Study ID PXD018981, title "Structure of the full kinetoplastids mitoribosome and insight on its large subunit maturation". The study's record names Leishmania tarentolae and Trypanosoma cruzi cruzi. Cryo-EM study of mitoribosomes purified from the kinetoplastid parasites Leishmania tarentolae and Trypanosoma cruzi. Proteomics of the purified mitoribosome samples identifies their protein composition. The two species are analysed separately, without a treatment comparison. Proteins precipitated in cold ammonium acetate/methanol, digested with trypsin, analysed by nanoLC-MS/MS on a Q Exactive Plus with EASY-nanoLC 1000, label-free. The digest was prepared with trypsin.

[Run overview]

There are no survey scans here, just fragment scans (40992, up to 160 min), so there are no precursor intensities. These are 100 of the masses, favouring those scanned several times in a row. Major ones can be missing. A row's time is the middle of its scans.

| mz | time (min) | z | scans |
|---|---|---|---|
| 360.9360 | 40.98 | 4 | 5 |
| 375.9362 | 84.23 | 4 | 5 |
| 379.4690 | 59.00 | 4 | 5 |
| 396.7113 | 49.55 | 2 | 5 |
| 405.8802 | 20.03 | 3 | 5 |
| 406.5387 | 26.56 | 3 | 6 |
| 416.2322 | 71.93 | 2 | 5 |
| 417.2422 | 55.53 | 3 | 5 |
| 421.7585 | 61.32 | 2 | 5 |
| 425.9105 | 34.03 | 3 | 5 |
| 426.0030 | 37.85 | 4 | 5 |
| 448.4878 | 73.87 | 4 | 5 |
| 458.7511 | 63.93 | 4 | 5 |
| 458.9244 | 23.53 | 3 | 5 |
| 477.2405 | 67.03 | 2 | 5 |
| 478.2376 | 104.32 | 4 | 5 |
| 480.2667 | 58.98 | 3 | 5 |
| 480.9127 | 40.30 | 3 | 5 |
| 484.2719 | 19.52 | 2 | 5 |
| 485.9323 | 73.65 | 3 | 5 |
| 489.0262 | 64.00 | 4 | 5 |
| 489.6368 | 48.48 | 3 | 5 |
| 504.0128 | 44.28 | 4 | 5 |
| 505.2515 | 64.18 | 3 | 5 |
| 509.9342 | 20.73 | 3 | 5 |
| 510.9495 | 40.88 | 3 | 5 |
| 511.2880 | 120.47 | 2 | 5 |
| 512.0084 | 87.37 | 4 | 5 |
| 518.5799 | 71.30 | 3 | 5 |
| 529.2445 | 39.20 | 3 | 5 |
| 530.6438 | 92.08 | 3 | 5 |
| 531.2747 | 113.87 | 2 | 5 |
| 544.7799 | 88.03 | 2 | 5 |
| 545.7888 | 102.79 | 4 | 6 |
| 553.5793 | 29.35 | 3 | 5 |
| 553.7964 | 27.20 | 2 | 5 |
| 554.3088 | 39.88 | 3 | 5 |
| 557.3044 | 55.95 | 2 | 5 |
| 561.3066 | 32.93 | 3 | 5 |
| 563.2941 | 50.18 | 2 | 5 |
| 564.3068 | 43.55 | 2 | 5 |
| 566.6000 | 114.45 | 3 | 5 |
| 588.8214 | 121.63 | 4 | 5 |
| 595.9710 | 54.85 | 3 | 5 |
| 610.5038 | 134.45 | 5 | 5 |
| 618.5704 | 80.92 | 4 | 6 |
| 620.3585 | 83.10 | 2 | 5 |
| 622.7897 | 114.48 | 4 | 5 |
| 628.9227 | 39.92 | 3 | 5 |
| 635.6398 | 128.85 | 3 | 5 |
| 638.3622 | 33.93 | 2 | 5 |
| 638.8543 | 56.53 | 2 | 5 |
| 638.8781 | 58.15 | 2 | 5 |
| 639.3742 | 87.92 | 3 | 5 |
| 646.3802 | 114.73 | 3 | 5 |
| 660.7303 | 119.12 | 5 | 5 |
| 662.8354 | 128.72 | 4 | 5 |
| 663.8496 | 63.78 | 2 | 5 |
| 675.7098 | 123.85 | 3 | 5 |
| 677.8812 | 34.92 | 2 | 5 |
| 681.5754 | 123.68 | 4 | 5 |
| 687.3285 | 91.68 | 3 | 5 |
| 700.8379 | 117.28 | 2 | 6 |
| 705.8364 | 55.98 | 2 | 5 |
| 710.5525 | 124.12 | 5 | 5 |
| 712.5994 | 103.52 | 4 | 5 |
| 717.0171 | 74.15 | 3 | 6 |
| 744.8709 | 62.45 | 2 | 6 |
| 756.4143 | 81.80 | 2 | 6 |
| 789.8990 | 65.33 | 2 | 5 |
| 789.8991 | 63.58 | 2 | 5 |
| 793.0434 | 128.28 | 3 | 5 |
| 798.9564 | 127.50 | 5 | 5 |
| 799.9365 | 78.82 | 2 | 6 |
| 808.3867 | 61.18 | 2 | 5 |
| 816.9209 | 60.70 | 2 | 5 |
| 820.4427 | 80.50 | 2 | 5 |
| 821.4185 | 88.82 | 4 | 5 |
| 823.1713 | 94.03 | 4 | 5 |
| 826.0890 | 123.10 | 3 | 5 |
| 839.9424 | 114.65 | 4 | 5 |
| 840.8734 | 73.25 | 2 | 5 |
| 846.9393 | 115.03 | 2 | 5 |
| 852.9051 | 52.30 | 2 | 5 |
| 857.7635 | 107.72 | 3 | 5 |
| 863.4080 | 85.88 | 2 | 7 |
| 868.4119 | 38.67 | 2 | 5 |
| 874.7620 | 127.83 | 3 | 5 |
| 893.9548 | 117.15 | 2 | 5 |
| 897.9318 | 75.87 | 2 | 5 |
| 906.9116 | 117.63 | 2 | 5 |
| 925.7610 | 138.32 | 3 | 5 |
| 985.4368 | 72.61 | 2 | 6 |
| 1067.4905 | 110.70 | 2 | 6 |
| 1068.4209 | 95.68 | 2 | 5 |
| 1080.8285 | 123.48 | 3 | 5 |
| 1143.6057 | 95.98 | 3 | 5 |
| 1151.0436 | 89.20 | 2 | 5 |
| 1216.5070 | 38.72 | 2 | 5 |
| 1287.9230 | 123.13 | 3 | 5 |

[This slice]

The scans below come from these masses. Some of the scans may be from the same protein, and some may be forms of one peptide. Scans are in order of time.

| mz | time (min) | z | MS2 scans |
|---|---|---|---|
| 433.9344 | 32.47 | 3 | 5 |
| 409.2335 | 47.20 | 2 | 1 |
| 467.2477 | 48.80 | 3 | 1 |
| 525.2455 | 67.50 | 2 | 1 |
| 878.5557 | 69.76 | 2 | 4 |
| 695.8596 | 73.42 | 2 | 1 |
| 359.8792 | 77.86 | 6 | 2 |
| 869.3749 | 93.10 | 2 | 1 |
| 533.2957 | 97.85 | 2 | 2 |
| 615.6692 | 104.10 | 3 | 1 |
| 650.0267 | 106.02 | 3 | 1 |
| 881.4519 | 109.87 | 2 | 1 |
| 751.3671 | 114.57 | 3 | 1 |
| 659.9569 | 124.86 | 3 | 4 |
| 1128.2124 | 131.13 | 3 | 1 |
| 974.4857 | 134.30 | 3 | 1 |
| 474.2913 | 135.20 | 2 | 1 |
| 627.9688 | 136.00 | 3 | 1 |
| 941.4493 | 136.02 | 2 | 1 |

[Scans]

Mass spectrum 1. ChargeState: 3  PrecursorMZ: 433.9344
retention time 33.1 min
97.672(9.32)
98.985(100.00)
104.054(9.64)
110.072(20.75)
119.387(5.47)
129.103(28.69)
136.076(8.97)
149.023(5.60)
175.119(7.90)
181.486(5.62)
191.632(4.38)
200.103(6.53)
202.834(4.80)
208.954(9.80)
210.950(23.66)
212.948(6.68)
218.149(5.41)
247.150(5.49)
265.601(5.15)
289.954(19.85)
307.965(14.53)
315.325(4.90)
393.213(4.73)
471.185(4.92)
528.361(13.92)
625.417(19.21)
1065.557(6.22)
Potential peptides: unassigned

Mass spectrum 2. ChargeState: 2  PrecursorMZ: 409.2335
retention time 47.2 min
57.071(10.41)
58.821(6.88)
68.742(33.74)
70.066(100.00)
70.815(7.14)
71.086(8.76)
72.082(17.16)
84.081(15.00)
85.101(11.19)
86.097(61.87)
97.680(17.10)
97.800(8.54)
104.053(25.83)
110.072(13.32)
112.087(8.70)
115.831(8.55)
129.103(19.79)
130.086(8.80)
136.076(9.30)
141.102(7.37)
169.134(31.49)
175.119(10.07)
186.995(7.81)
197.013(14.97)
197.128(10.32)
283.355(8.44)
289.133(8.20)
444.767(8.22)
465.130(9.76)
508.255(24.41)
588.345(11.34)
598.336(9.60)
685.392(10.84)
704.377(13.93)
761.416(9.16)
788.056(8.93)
Potential peptides: not identified

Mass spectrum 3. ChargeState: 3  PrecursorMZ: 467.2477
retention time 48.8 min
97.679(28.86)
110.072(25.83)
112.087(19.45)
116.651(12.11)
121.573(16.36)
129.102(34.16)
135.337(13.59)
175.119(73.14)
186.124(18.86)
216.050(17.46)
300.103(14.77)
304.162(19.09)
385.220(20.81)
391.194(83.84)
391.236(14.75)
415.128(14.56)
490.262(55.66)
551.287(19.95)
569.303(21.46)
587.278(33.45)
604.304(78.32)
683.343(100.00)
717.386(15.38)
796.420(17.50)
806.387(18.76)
Potential peptides:
* VREPSNLNVSER (high, 99%)
From: TRUD domain-containing protein (LtaPh_1112700, A0A640KAZ6)
Peak assignments: [(112.087, "Imm-R-NH3"), (175.119, "y1"), (304.162, "y2"), (385.220, "b3"), (391.194, "y3"), (490.262, "y4"), (551.287, "b5-H2O"), (569.303, "b5"), (587.278, "y5-NH3"), (604.304, "y5"), (683.343, "b6"), (717.386, "y6"), (796.420, "b7")]

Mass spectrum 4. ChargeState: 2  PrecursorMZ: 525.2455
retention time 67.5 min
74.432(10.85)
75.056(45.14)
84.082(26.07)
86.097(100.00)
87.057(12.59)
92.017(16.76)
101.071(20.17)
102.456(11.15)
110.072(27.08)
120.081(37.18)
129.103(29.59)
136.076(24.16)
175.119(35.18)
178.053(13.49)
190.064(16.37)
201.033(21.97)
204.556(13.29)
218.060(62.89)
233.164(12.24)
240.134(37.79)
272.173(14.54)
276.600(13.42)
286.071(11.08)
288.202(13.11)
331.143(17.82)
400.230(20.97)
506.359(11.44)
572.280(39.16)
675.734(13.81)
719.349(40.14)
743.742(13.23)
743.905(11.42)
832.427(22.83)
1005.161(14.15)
Potential peptides:
* GC[+57.0215]LFGDQPR (high, 99%)
From: SET domain-containing protein (LtaPh_0914400, A0A640K9U0)
Peak assignments: [(86.097, "Imm-L/I"), (101.071, "Imm-Q"), (120.081, "Imm-F"), (175.119, "y1"), (190.064, "a2"), (218.060, "b2"), (272.173, "y2"), (331.143, "b3"), (400.230, "y3"), (572.280, "y5"), (719.349, "y6"), (832.427, "y7")]

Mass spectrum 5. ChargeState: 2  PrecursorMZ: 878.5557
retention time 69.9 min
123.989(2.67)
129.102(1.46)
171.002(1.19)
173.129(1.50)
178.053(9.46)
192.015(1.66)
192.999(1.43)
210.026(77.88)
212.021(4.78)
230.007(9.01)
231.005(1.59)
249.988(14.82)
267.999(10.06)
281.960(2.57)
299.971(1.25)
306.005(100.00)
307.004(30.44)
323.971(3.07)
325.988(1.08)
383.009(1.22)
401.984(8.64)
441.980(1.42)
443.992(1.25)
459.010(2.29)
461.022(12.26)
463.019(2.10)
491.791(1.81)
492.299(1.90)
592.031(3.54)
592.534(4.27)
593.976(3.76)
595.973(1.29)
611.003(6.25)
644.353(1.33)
Potential peptides: unidentified

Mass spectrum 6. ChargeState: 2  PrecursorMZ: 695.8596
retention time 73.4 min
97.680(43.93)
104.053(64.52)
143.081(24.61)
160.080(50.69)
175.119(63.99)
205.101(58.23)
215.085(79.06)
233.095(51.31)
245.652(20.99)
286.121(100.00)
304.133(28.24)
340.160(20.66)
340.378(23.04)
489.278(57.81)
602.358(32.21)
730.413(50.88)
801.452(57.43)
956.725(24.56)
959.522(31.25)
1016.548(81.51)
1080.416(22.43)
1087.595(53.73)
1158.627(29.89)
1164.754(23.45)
Potential peptides:
* MTAAGSAAQLSQVR (high, 99%)
From: Uncharacterized protein (LtaPh_1812100, A0A640KK55)
Peak assignments: [(104.053, "Imm-M"), (143.081, "internal-AA"), (175.119, "y1"), (205.101, "a2"), (215.085, "b2-H2O"), (233.095, "b2"), (286.121, "b3-H2O"), (304.133, "b3"), (489.278, "y4"), (602.358, "y5"), (730.413, "y6"), (801.452, "y7"), (959.522, "y9"), (1016.548, "y10"), (1087.595, "y11"), (1158.627, "y12")]

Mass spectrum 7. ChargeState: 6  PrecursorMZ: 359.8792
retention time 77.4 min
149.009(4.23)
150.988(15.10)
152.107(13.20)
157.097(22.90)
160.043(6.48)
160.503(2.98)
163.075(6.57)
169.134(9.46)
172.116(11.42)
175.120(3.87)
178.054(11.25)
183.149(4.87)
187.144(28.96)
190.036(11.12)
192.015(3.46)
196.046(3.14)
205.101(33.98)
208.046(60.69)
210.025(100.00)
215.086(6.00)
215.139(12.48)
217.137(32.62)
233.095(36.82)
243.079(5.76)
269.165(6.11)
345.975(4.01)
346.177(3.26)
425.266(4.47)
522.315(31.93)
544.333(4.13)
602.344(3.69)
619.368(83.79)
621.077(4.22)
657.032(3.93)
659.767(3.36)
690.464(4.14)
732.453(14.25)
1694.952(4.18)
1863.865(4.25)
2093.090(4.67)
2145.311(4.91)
Potential peptides: unidentified

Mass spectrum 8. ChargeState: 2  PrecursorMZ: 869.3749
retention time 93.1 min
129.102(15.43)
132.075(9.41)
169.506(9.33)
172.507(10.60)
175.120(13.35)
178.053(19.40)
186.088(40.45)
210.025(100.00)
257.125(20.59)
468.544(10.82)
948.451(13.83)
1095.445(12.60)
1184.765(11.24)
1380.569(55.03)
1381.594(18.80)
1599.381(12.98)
Potential peptides:
* ANATPSTAEDMEDVMR (fairly high, 90%)
From: Uncharacterized protein (LtaPh_1812100, A0A640KK55)
Peak assignments: [(175.120, "y1"), (186.088, "b2"), (257.125, "b3"), (1095.445, "y9"), (1380.569, "y12")]

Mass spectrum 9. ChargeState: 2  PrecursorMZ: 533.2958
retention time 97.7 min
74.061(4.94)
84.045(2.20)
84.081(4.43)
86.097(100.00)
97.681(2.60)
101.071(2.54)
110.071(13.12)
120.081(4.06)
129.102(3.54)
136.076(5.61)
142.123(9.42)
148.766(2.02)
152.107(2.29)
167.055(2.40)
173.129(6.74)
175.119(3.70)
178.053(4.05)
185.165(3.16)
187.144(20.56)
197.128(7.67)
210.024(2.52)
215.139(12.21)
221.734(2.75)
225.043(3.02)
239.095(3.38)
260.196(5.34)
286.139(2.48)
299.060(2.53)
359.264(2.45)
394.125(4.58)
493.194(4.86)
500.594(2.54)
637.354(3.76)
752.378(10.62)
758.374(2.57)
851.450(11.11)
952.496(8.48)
Potential peptides:
* ITVFTEDLK (high, 98%)
From: Leishmanolysin-like peptidase (ECC02_009633, A0A7J6XTA8, Trypanosoma cruzi)
Peak assignments: [(74.061, "Imm-T"), (84.045, "Imm-E-H2O"), (84.081, "Imm-K-NH3"), (86.097, "Imm-L/I"), (120.081, "Imm-F"), (129.102, "y1-H2O"), (187.144, "a2"), (197.128, "b2-H2O"), (215.139, "b2"), (260.196, "y2"), (493.194, "internal-FTED"), (752.378, "y6"), (851.450, "y7"), (952.496, "y8")]

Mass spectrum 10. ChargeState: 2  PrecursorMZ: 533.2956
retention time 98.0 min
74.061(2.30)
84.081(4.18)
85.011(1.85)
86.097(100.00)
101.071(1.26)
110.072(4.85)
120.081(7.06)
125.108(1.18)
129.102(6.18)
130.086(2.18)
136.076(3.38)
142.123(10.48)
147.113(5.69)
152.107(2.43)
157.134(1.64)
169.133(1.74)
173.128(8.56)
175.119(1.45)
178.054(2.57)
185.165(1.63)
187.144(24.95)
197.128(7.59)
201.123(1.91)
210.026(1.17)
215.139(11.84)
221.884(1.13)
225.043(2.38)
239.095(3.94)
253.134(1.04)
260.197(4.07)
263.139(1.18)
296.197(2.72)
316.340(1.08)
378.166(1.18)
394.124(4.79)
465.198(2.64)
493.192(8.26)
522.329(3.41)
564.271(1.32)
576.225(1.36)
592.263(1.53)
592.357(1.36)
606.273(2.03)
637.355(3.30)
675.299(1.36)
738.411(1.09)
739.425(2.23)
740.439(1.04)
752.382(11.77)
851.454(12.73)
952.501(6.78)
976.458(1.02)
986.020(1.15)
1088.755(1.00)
Same precursor as scan 9 and at about the same time. The peaks in common include that scan's b2, y2, y6, y7 and y8.
Potential peptides:
* ITVFTEDLK (high, 99%)
From: Leishmanolysin-like peptidase (ECC02_009633, A0A7J6XTA8, Trypanosoma cruzi)
Peak assignments: [(74.061, "Imm-T"), (84.081, "Imm-K-NH3"), (86.097, "Imm-L/I"), (120.081, "Imm-F"), (129.102, "y1-H2O"), (130.086, "y1-NH3"), (147.113, "y1"), (173.128, "internal-TV-CO"), (187.144, "a2"), (197.128, "b2-H2O"), (201.123, "internal-TV"), (215.139, "b2"), (260.197, "y2"), (296.197, "b3-H2O"), (378.166, "internal-FTE"), (493.192, "internal-FTED"), (752.382, "y6"), (851.454, "y7"), (952.501, "y8")]

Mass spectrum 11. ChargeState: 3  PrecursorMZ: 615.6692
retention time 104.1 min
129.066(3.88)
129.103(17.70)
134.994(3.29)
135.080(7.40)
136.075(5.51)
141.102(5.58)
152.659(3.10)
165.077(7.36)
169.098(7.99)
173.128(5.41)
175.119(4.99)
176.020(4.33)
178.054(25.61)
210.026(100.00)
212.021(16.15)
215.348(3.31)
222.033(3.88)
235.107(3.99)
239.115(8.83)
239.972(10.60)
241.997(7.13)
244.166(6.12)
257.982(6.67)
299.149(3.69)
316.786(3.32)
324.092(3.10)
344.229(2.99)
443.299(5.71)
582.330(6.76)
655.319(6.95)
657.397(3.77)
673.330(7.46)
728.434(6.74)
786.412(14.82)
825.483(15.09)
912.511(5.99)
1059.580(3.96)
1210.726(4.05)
Potential peptides:
* THSLSFLFSPAVDAKPK (high, 99%)
From: TRUD domain-containing protein (LtaPh_1112700, A0A640KAZ6)
Peak assignments: [(129.103, "y1-H2O"), (239.115, "b2"), (244.166, "y2"), (443.299, "y4"), (582.330, "internal-PAVDAK"), (655.319, "b6-H2O"), (657.397, "y6"), (673.330, "b6"), (728.434, "y7"), (786.412, "b7"), (825.483, "y8"), (912.511, "y9"), (1059.580, "y10")]

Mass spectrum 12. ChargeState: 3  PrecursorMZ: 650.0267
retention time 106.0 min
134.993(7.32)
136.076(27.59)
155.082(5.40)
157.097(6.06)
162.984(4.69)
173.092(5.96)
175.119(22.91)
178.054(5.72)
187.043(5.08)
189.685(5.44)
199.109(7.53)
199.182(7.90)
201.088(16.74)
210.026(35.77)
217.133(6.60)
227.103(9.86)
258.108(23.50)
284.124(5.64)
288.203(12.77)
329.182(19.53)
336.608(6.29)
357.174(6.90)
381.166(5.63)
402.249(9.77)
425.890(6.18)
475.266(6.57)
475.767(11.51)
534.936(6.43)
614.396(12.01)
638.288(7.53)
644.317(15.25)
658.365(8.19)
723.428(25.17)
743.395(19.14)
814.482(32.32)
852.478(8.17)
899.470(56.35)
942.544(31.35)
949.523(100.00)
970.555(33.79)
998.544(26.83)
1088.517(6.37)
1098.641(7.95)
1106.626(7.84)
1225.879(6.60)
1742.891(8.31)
Potential peptides:
* GRPGEFVVGVPEGLQHLR isolated at M+1 (fairly high, 90%)
From: SET domain-containing protein (LtaPh_0914400, A0A640K9U0)
Peak assignments: [(155.082, "internal-PG"), (157.097, "internal-VG"), (175.119, "y1"), (199.109, "internal-PE-CO"), (227.103, "internal-PE"), (284.124, "internal-PGE"), (288.203, "y2"), (475.266, "y8++"), (475.767, "y8++ iso1"), (644.317, "b6"), (723.428, "y6"), (852.478, "y7"), (899.470, "b9"), (949.523, "y8"), (970.555, "a10"), (998.544, "b10")]

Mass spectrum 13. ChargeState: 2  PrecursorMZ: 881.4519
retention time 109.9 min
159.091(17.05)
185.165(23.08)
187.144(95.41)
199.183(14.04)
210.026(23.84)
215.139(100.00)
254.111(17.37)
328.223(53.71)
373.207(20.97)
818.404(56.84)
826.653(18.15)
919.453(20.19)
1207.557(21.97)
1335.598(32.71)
Potential peptides:
* TLLVEDTATPFSNPEK (fairly high, 90%)
From: TRUD domain-containing protein (LtaPh_1112700, A0A640KAZ6)
Peak assignments: [(187.144, "a2"), (215.139, "b2"), (328.223, "b3"), (373.207, "y3"), (818.404, "y7"), (919.453, "y8"), (1335.598, "y12")]

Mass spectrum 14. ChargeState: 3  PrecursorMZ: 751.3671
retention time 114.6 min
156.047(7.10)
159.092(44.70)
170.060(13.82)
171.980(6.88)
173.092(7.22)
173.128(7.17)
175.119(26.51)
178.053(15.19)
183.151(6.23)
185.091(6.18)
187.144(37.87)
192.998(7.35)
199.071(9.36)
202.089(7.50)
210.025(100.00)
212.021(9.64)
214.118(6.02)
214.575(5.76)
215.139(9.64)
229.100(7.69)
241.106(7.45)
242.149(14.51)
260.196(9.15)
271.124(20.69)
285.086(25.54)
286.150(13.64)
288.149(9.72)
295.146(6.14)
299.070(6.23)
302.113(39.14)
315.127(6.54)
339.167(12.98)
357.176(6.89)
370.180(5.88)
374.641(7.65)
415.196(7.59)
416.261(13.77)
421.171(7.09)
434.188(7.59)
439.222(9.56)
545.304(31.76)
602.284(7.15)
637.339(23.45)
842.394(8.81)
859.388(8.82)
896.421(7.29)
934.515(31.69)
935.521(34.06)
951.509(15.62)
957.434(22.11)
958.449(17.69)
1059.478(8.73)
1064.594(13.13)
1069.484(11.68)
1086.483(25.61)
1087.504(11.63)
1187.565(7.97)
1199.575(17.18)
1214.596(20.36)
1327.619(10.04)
Potential peptides: unknown

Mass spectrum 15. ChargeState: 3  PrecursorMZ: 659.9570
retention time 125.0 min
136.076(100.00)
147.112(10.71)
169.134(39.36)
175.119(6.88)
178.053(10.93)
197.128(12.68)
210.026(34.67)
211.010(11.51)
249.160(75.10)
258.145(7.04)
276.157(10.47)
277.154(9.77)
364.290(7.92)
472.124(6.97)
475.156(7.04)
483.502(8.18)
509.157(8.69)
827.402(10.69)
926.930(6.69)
Potential peptides: no confident match

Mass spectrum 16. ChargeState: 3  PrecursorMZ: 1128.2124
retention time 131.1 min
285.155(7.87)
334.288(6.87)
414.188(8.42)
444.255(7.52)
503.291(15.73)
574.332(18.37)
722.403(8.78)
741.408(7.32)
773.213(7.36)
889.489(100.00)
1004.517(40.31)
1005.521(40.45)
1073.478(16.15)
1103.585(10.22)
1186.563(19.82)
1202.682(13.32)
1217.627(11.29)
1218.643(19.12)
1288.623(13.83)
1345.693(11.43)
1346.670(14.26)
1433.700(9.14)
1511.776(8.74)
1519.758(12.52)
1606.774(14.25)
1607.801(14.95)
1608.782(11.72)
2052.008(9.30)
Potential peptides:
* SLFPHSDMSALTESGGGVSSSGANVDPAFASQLR isolated at M+3 (fairly high, 90%)
From: Uncharacterized protein (LtaPh_1812100, A0A640KK55)
Peak assignments: [(285.155, "internal-ANV"), (503.291, "y4"), (574.332, "y5"), (889.489, "y8"), (1004.517, "y9"), (1005.521, "y9 iso1"), (1073.478, "b10"), (1103.585, "y10"), (1186.563, "b11"), (1217.627, "y11"), (1345.693, "y13"), (1519.758, "y15"), (1606.774, "y16")]

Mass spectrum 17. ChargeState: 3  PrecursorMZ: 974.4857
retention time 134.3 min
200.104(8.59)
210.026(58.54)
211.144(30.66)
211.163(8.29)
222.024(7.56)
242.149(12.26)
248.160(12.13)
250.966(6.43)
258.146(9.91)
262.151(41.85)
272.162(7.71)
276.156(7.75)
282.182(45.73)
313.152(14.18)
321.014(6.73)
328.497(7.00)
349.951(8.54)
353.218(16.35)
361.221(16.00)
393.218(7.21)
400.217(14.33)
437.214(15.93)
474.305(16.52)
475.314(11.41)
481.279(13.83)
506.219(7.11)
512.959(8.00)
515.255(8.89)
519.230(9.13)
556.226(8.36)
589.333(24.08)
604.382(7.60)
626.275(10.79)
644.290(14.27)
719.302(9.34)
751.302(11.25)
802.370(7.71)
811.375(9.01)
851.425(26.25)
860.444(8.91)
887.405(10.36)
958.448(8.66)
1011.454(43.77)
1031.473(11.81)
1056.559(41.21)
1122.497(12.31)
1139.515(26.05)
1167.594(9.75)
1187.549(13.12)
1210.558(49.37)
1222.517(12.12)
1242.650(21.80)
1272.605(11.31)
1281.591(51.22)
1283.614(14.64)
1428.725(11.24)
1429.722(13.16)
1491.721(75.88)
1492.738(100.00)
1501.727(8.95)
Potential peptides:
* GVPSQTTESAATGLQPLAAQC[+57.0215]FDDLVSR isolated at M+2 (fairly high, 90%)
From: SET domain-containing protein (LtaPh_0914400, A0A640K9U0)
Peak assignments: [(262.151, "y2"), (272.162, "internal-TGL"), (282.182, "internal-PLA"), (313.152, "internal-PSQ"), (353.218, "internal-PLAA"), (361.221, "y3"), (400.217, "internal-TGLQ"), (474.305, "y4"), (481.279, "internal-PLAAQ"), (589.333, "y5"), (644.290, "internal-PSQTTE"), (851.425, "y7"), (887.405, "b9"), (958.448, "b10"), (1011.454, "y8"), (1122.497, "y9-NH3"), (1139.515, "y9"), (1187.549, "b13"), (1210.558, "y10"), (1281.591, "y11"), (1283.614, "b14-NH3"), (1428.725, "b15"), (1429.722, "b15 iso1"), (1491.721, "y13")]

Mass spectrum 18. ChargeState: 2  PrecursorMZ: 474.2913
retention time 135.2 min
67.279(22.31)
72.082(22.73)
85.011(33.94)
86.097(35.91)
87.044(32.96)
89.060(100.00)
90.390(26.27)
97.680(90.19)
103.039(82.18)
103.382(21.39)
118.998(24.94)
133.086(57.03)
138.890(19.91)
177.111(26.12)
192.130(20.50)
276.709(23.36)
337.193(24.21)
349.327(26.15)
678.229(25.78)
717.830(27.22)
Potential peptides: no peptide assigned

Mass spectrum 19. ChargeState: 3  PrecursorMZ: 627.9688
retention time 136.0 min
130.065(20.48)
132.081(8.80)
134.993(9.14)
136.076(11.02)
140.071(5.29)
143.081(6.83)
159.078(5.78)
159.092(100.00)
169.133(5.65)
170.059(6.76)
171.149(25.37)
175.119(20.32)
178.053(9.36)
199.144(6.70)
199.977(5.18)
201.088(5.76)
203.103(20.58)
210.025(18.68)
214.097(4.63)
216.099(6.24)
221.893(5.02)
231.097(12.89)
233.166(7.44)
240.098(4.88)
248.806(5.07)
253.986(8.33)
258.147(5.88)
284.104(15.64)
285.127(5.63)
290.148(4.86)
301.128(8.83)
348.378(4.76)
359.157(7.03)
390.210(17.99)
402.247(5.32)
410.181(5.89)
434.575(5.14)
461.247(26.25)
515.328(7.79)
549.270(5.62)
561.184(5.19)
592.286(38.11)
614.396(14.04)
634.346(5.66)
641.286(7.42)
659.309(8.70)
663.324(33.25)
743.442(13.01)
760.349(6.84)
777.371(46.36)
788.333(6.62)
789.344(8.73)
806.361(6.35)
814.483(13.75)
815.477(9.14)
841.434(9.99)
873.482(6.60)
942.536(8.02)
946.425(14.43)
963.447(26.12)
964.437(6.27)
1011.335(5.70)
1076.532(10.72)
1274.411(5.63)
Potential peptides:
* TEQSAAAFLWNAMASQR (high, 99%)
From: TRUD domain-containing protein (LtaPh_1112700, A0A640KAZ6)
Peak assignments: [(159.078, "internal-SA"), (159.092, "Imm-W"), (175.119, "y1"), (203.103, "a2"), (216.099, "internal-QS"), (231.097, "b2"), (290.148, "internal-AAF"), (301.128, "internal-WN"), (359.157, "b3"), (390.210, "y3"), (461.247, "y4"), (592.286, "y5"), (641.286, "b7-H2O"), (659.309, "b7"), (663.324, "y6"), (760.349, "y7-NH3"), (777.371, "y7"), (789.344, "b8-NH3"), (806.361, "b8"), (946.425, "y8-NH3"), (963.447, "y8"), (1076.532, "y9")]
Looks chimeric with: AAEKLAAEGVQAEVINLR, charge 3, m/z 628.02; its peaks: b2 143.081, y3 402.247, y4 515.328, y5 614.396, y6 743.442, y7 814.483, y8 942.536

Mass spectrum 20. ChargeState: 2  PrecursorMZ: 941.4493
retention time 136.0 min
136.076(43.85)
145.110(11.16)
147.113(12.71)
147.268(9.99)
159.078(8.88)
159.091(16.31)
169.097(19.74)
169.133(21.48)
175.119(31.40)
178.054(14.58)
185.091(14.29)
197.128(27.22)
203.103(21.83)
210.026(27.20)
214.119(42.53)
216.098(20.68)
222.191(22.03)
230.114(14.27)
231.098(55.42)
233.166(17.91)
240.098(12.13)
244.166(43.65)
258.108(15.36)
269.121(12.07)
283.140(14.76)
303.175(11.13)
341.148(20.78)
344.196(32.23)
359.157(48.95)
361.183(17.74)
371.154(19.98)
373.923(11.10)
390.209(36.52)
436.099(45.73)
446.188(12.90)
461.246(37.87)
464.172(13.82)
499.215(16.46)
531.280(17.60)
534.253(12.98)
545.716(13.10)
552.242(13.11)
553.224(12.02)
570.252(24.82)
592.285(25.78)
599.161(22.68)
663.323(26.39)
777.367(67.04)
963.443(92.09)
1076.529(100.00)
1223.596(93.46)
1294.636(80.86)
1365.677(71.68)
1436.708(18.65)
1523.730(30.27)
The same neutral mass as scan 19, at another charge and at about the same time. Recurring here: that scan's y1, y3, y4, y5, y6, y7, y8 and y9.
Potential peptides:
* TEQSAAAFLWNAMASQR (high, 99%)
From: TRUD domain-containing protein (LtaPh_1112700, A0A640KAZ6)
Peak assignments: [(159.078, "internal-SA"), (159.091, "Imm-W"), (175.119, "y1"), (203.103, "a2"), (214.119, "internal-AAA"), (216.098, "internal-QS"), (230.114, "internal-SAA"), (231.098, "b2"), (240.098, "internal-EQ-H2O"), (258.108, "internal-EQ"), (303.175, "y2"), (341.148, "b3-H2O"), (359.157, "b3"), (390.209, "y3"), (446.188, "b4"), (461.246, "y4"), (499.215, "b5-H2O"), (570.252, "b6-H2O"), (592.285, "y5"), (663.323, "y6"), (777.367, "y7"), (963.443, "y8"), (1076.529, "y9"), (1223.596, "y10"), (1294.636, "y11"), (1365.677, "y12"), (1436.708, "y13"), (1523.730, "y14")]

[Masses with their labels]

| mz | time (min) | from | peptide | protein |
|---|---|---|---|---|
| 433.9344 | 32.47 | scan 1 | unknown | - |
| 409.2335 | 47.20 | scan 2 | unknown | - |
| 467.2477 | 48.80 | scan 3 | VREPSNLNVSER | TRUD domain-containing protein (A0A640KAZ6) |
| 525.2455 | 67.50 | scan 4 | GC[+57.0215]LFGDQPR | SET domain-containing protein (A0A640K9U0) |
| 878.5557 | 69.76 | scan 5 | unknown | - |
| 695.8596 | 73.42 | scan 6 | MTAAGSAAQLSQVR | Uncharacterized protein (A0A640KK55) |
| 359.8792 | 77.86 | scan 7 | unknown | - |
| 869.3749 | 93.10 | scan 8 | ANATPSTAEDMEDVMR | Uncharacterized protein (A0A640KK55) |
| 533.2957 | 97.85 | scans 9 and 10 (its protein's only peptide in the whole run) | ITVFTEDLK | Leishmanolysin-like peptidase (A0A7J6XTA8) (rests on one peptide) |
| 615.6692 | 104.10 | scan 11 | THSLSFLFSPAVDAKPK | TRUD domain-containing protein (A0A640KAZ6) |
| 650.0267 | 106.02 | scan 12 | GRPGEFVVGVPEGLQHLR isolated at M+1 | SET domain-containing protein (A0A640K9U0) |
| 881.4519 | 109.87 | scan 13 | TLLVEDTATPFSNPEK | TRUD domain-containing protein (A0A640KAZ6) |
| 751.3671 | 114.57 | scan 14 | unknown | - |
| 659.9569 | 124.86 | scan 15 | unknown | - |
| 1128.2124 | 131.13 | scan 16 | SLFPHSDMSALTESGGGVSSSGANVDPAFASQLR isolated at M+3 | Uncharacterized protein (A0A640KK55) |
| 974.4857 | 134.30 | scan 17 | GVPSQTTESAATGLQPLAAQC[+57.0215]FDDLVSR isolated at M+2 | SET domain-containing protein (A0A640K9U0) |
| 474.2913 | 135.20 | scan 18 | unknown | - |
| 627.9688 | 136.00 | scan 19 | TEQSAAAFLWNAMASQR | TRUD domain-containing protein (A0A640KAZ6) |
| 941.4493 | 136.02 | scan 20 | TEQSAAAFLWNAMASQR | TRUD domain-containing protein (A0A640KAZ6) |

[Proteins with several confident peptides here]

- Scans 3, 11, 13, 19 and 20: 4 peptides of TRUD domain-containing protein (LtaPh_1112700, A0A640KAZ6). These scans cover residues 114-129, 393-409, 483-499 and 555-566 of its 618 residues.
- Scans 4, 12 and 17: 3 peptides of SET domain-containing protein (LtaPh_0914400, A0A640K9U0). These scans cover residues 84-111, 403-411 and 535-552 of its 574 residues.
- Scans 6, 8 and 16: 3 peptides of Uncharacterized protein (LtaPh_1812100, A0A640KK55). These scans cover residues 332-345 and 509-558 of its 619 residues.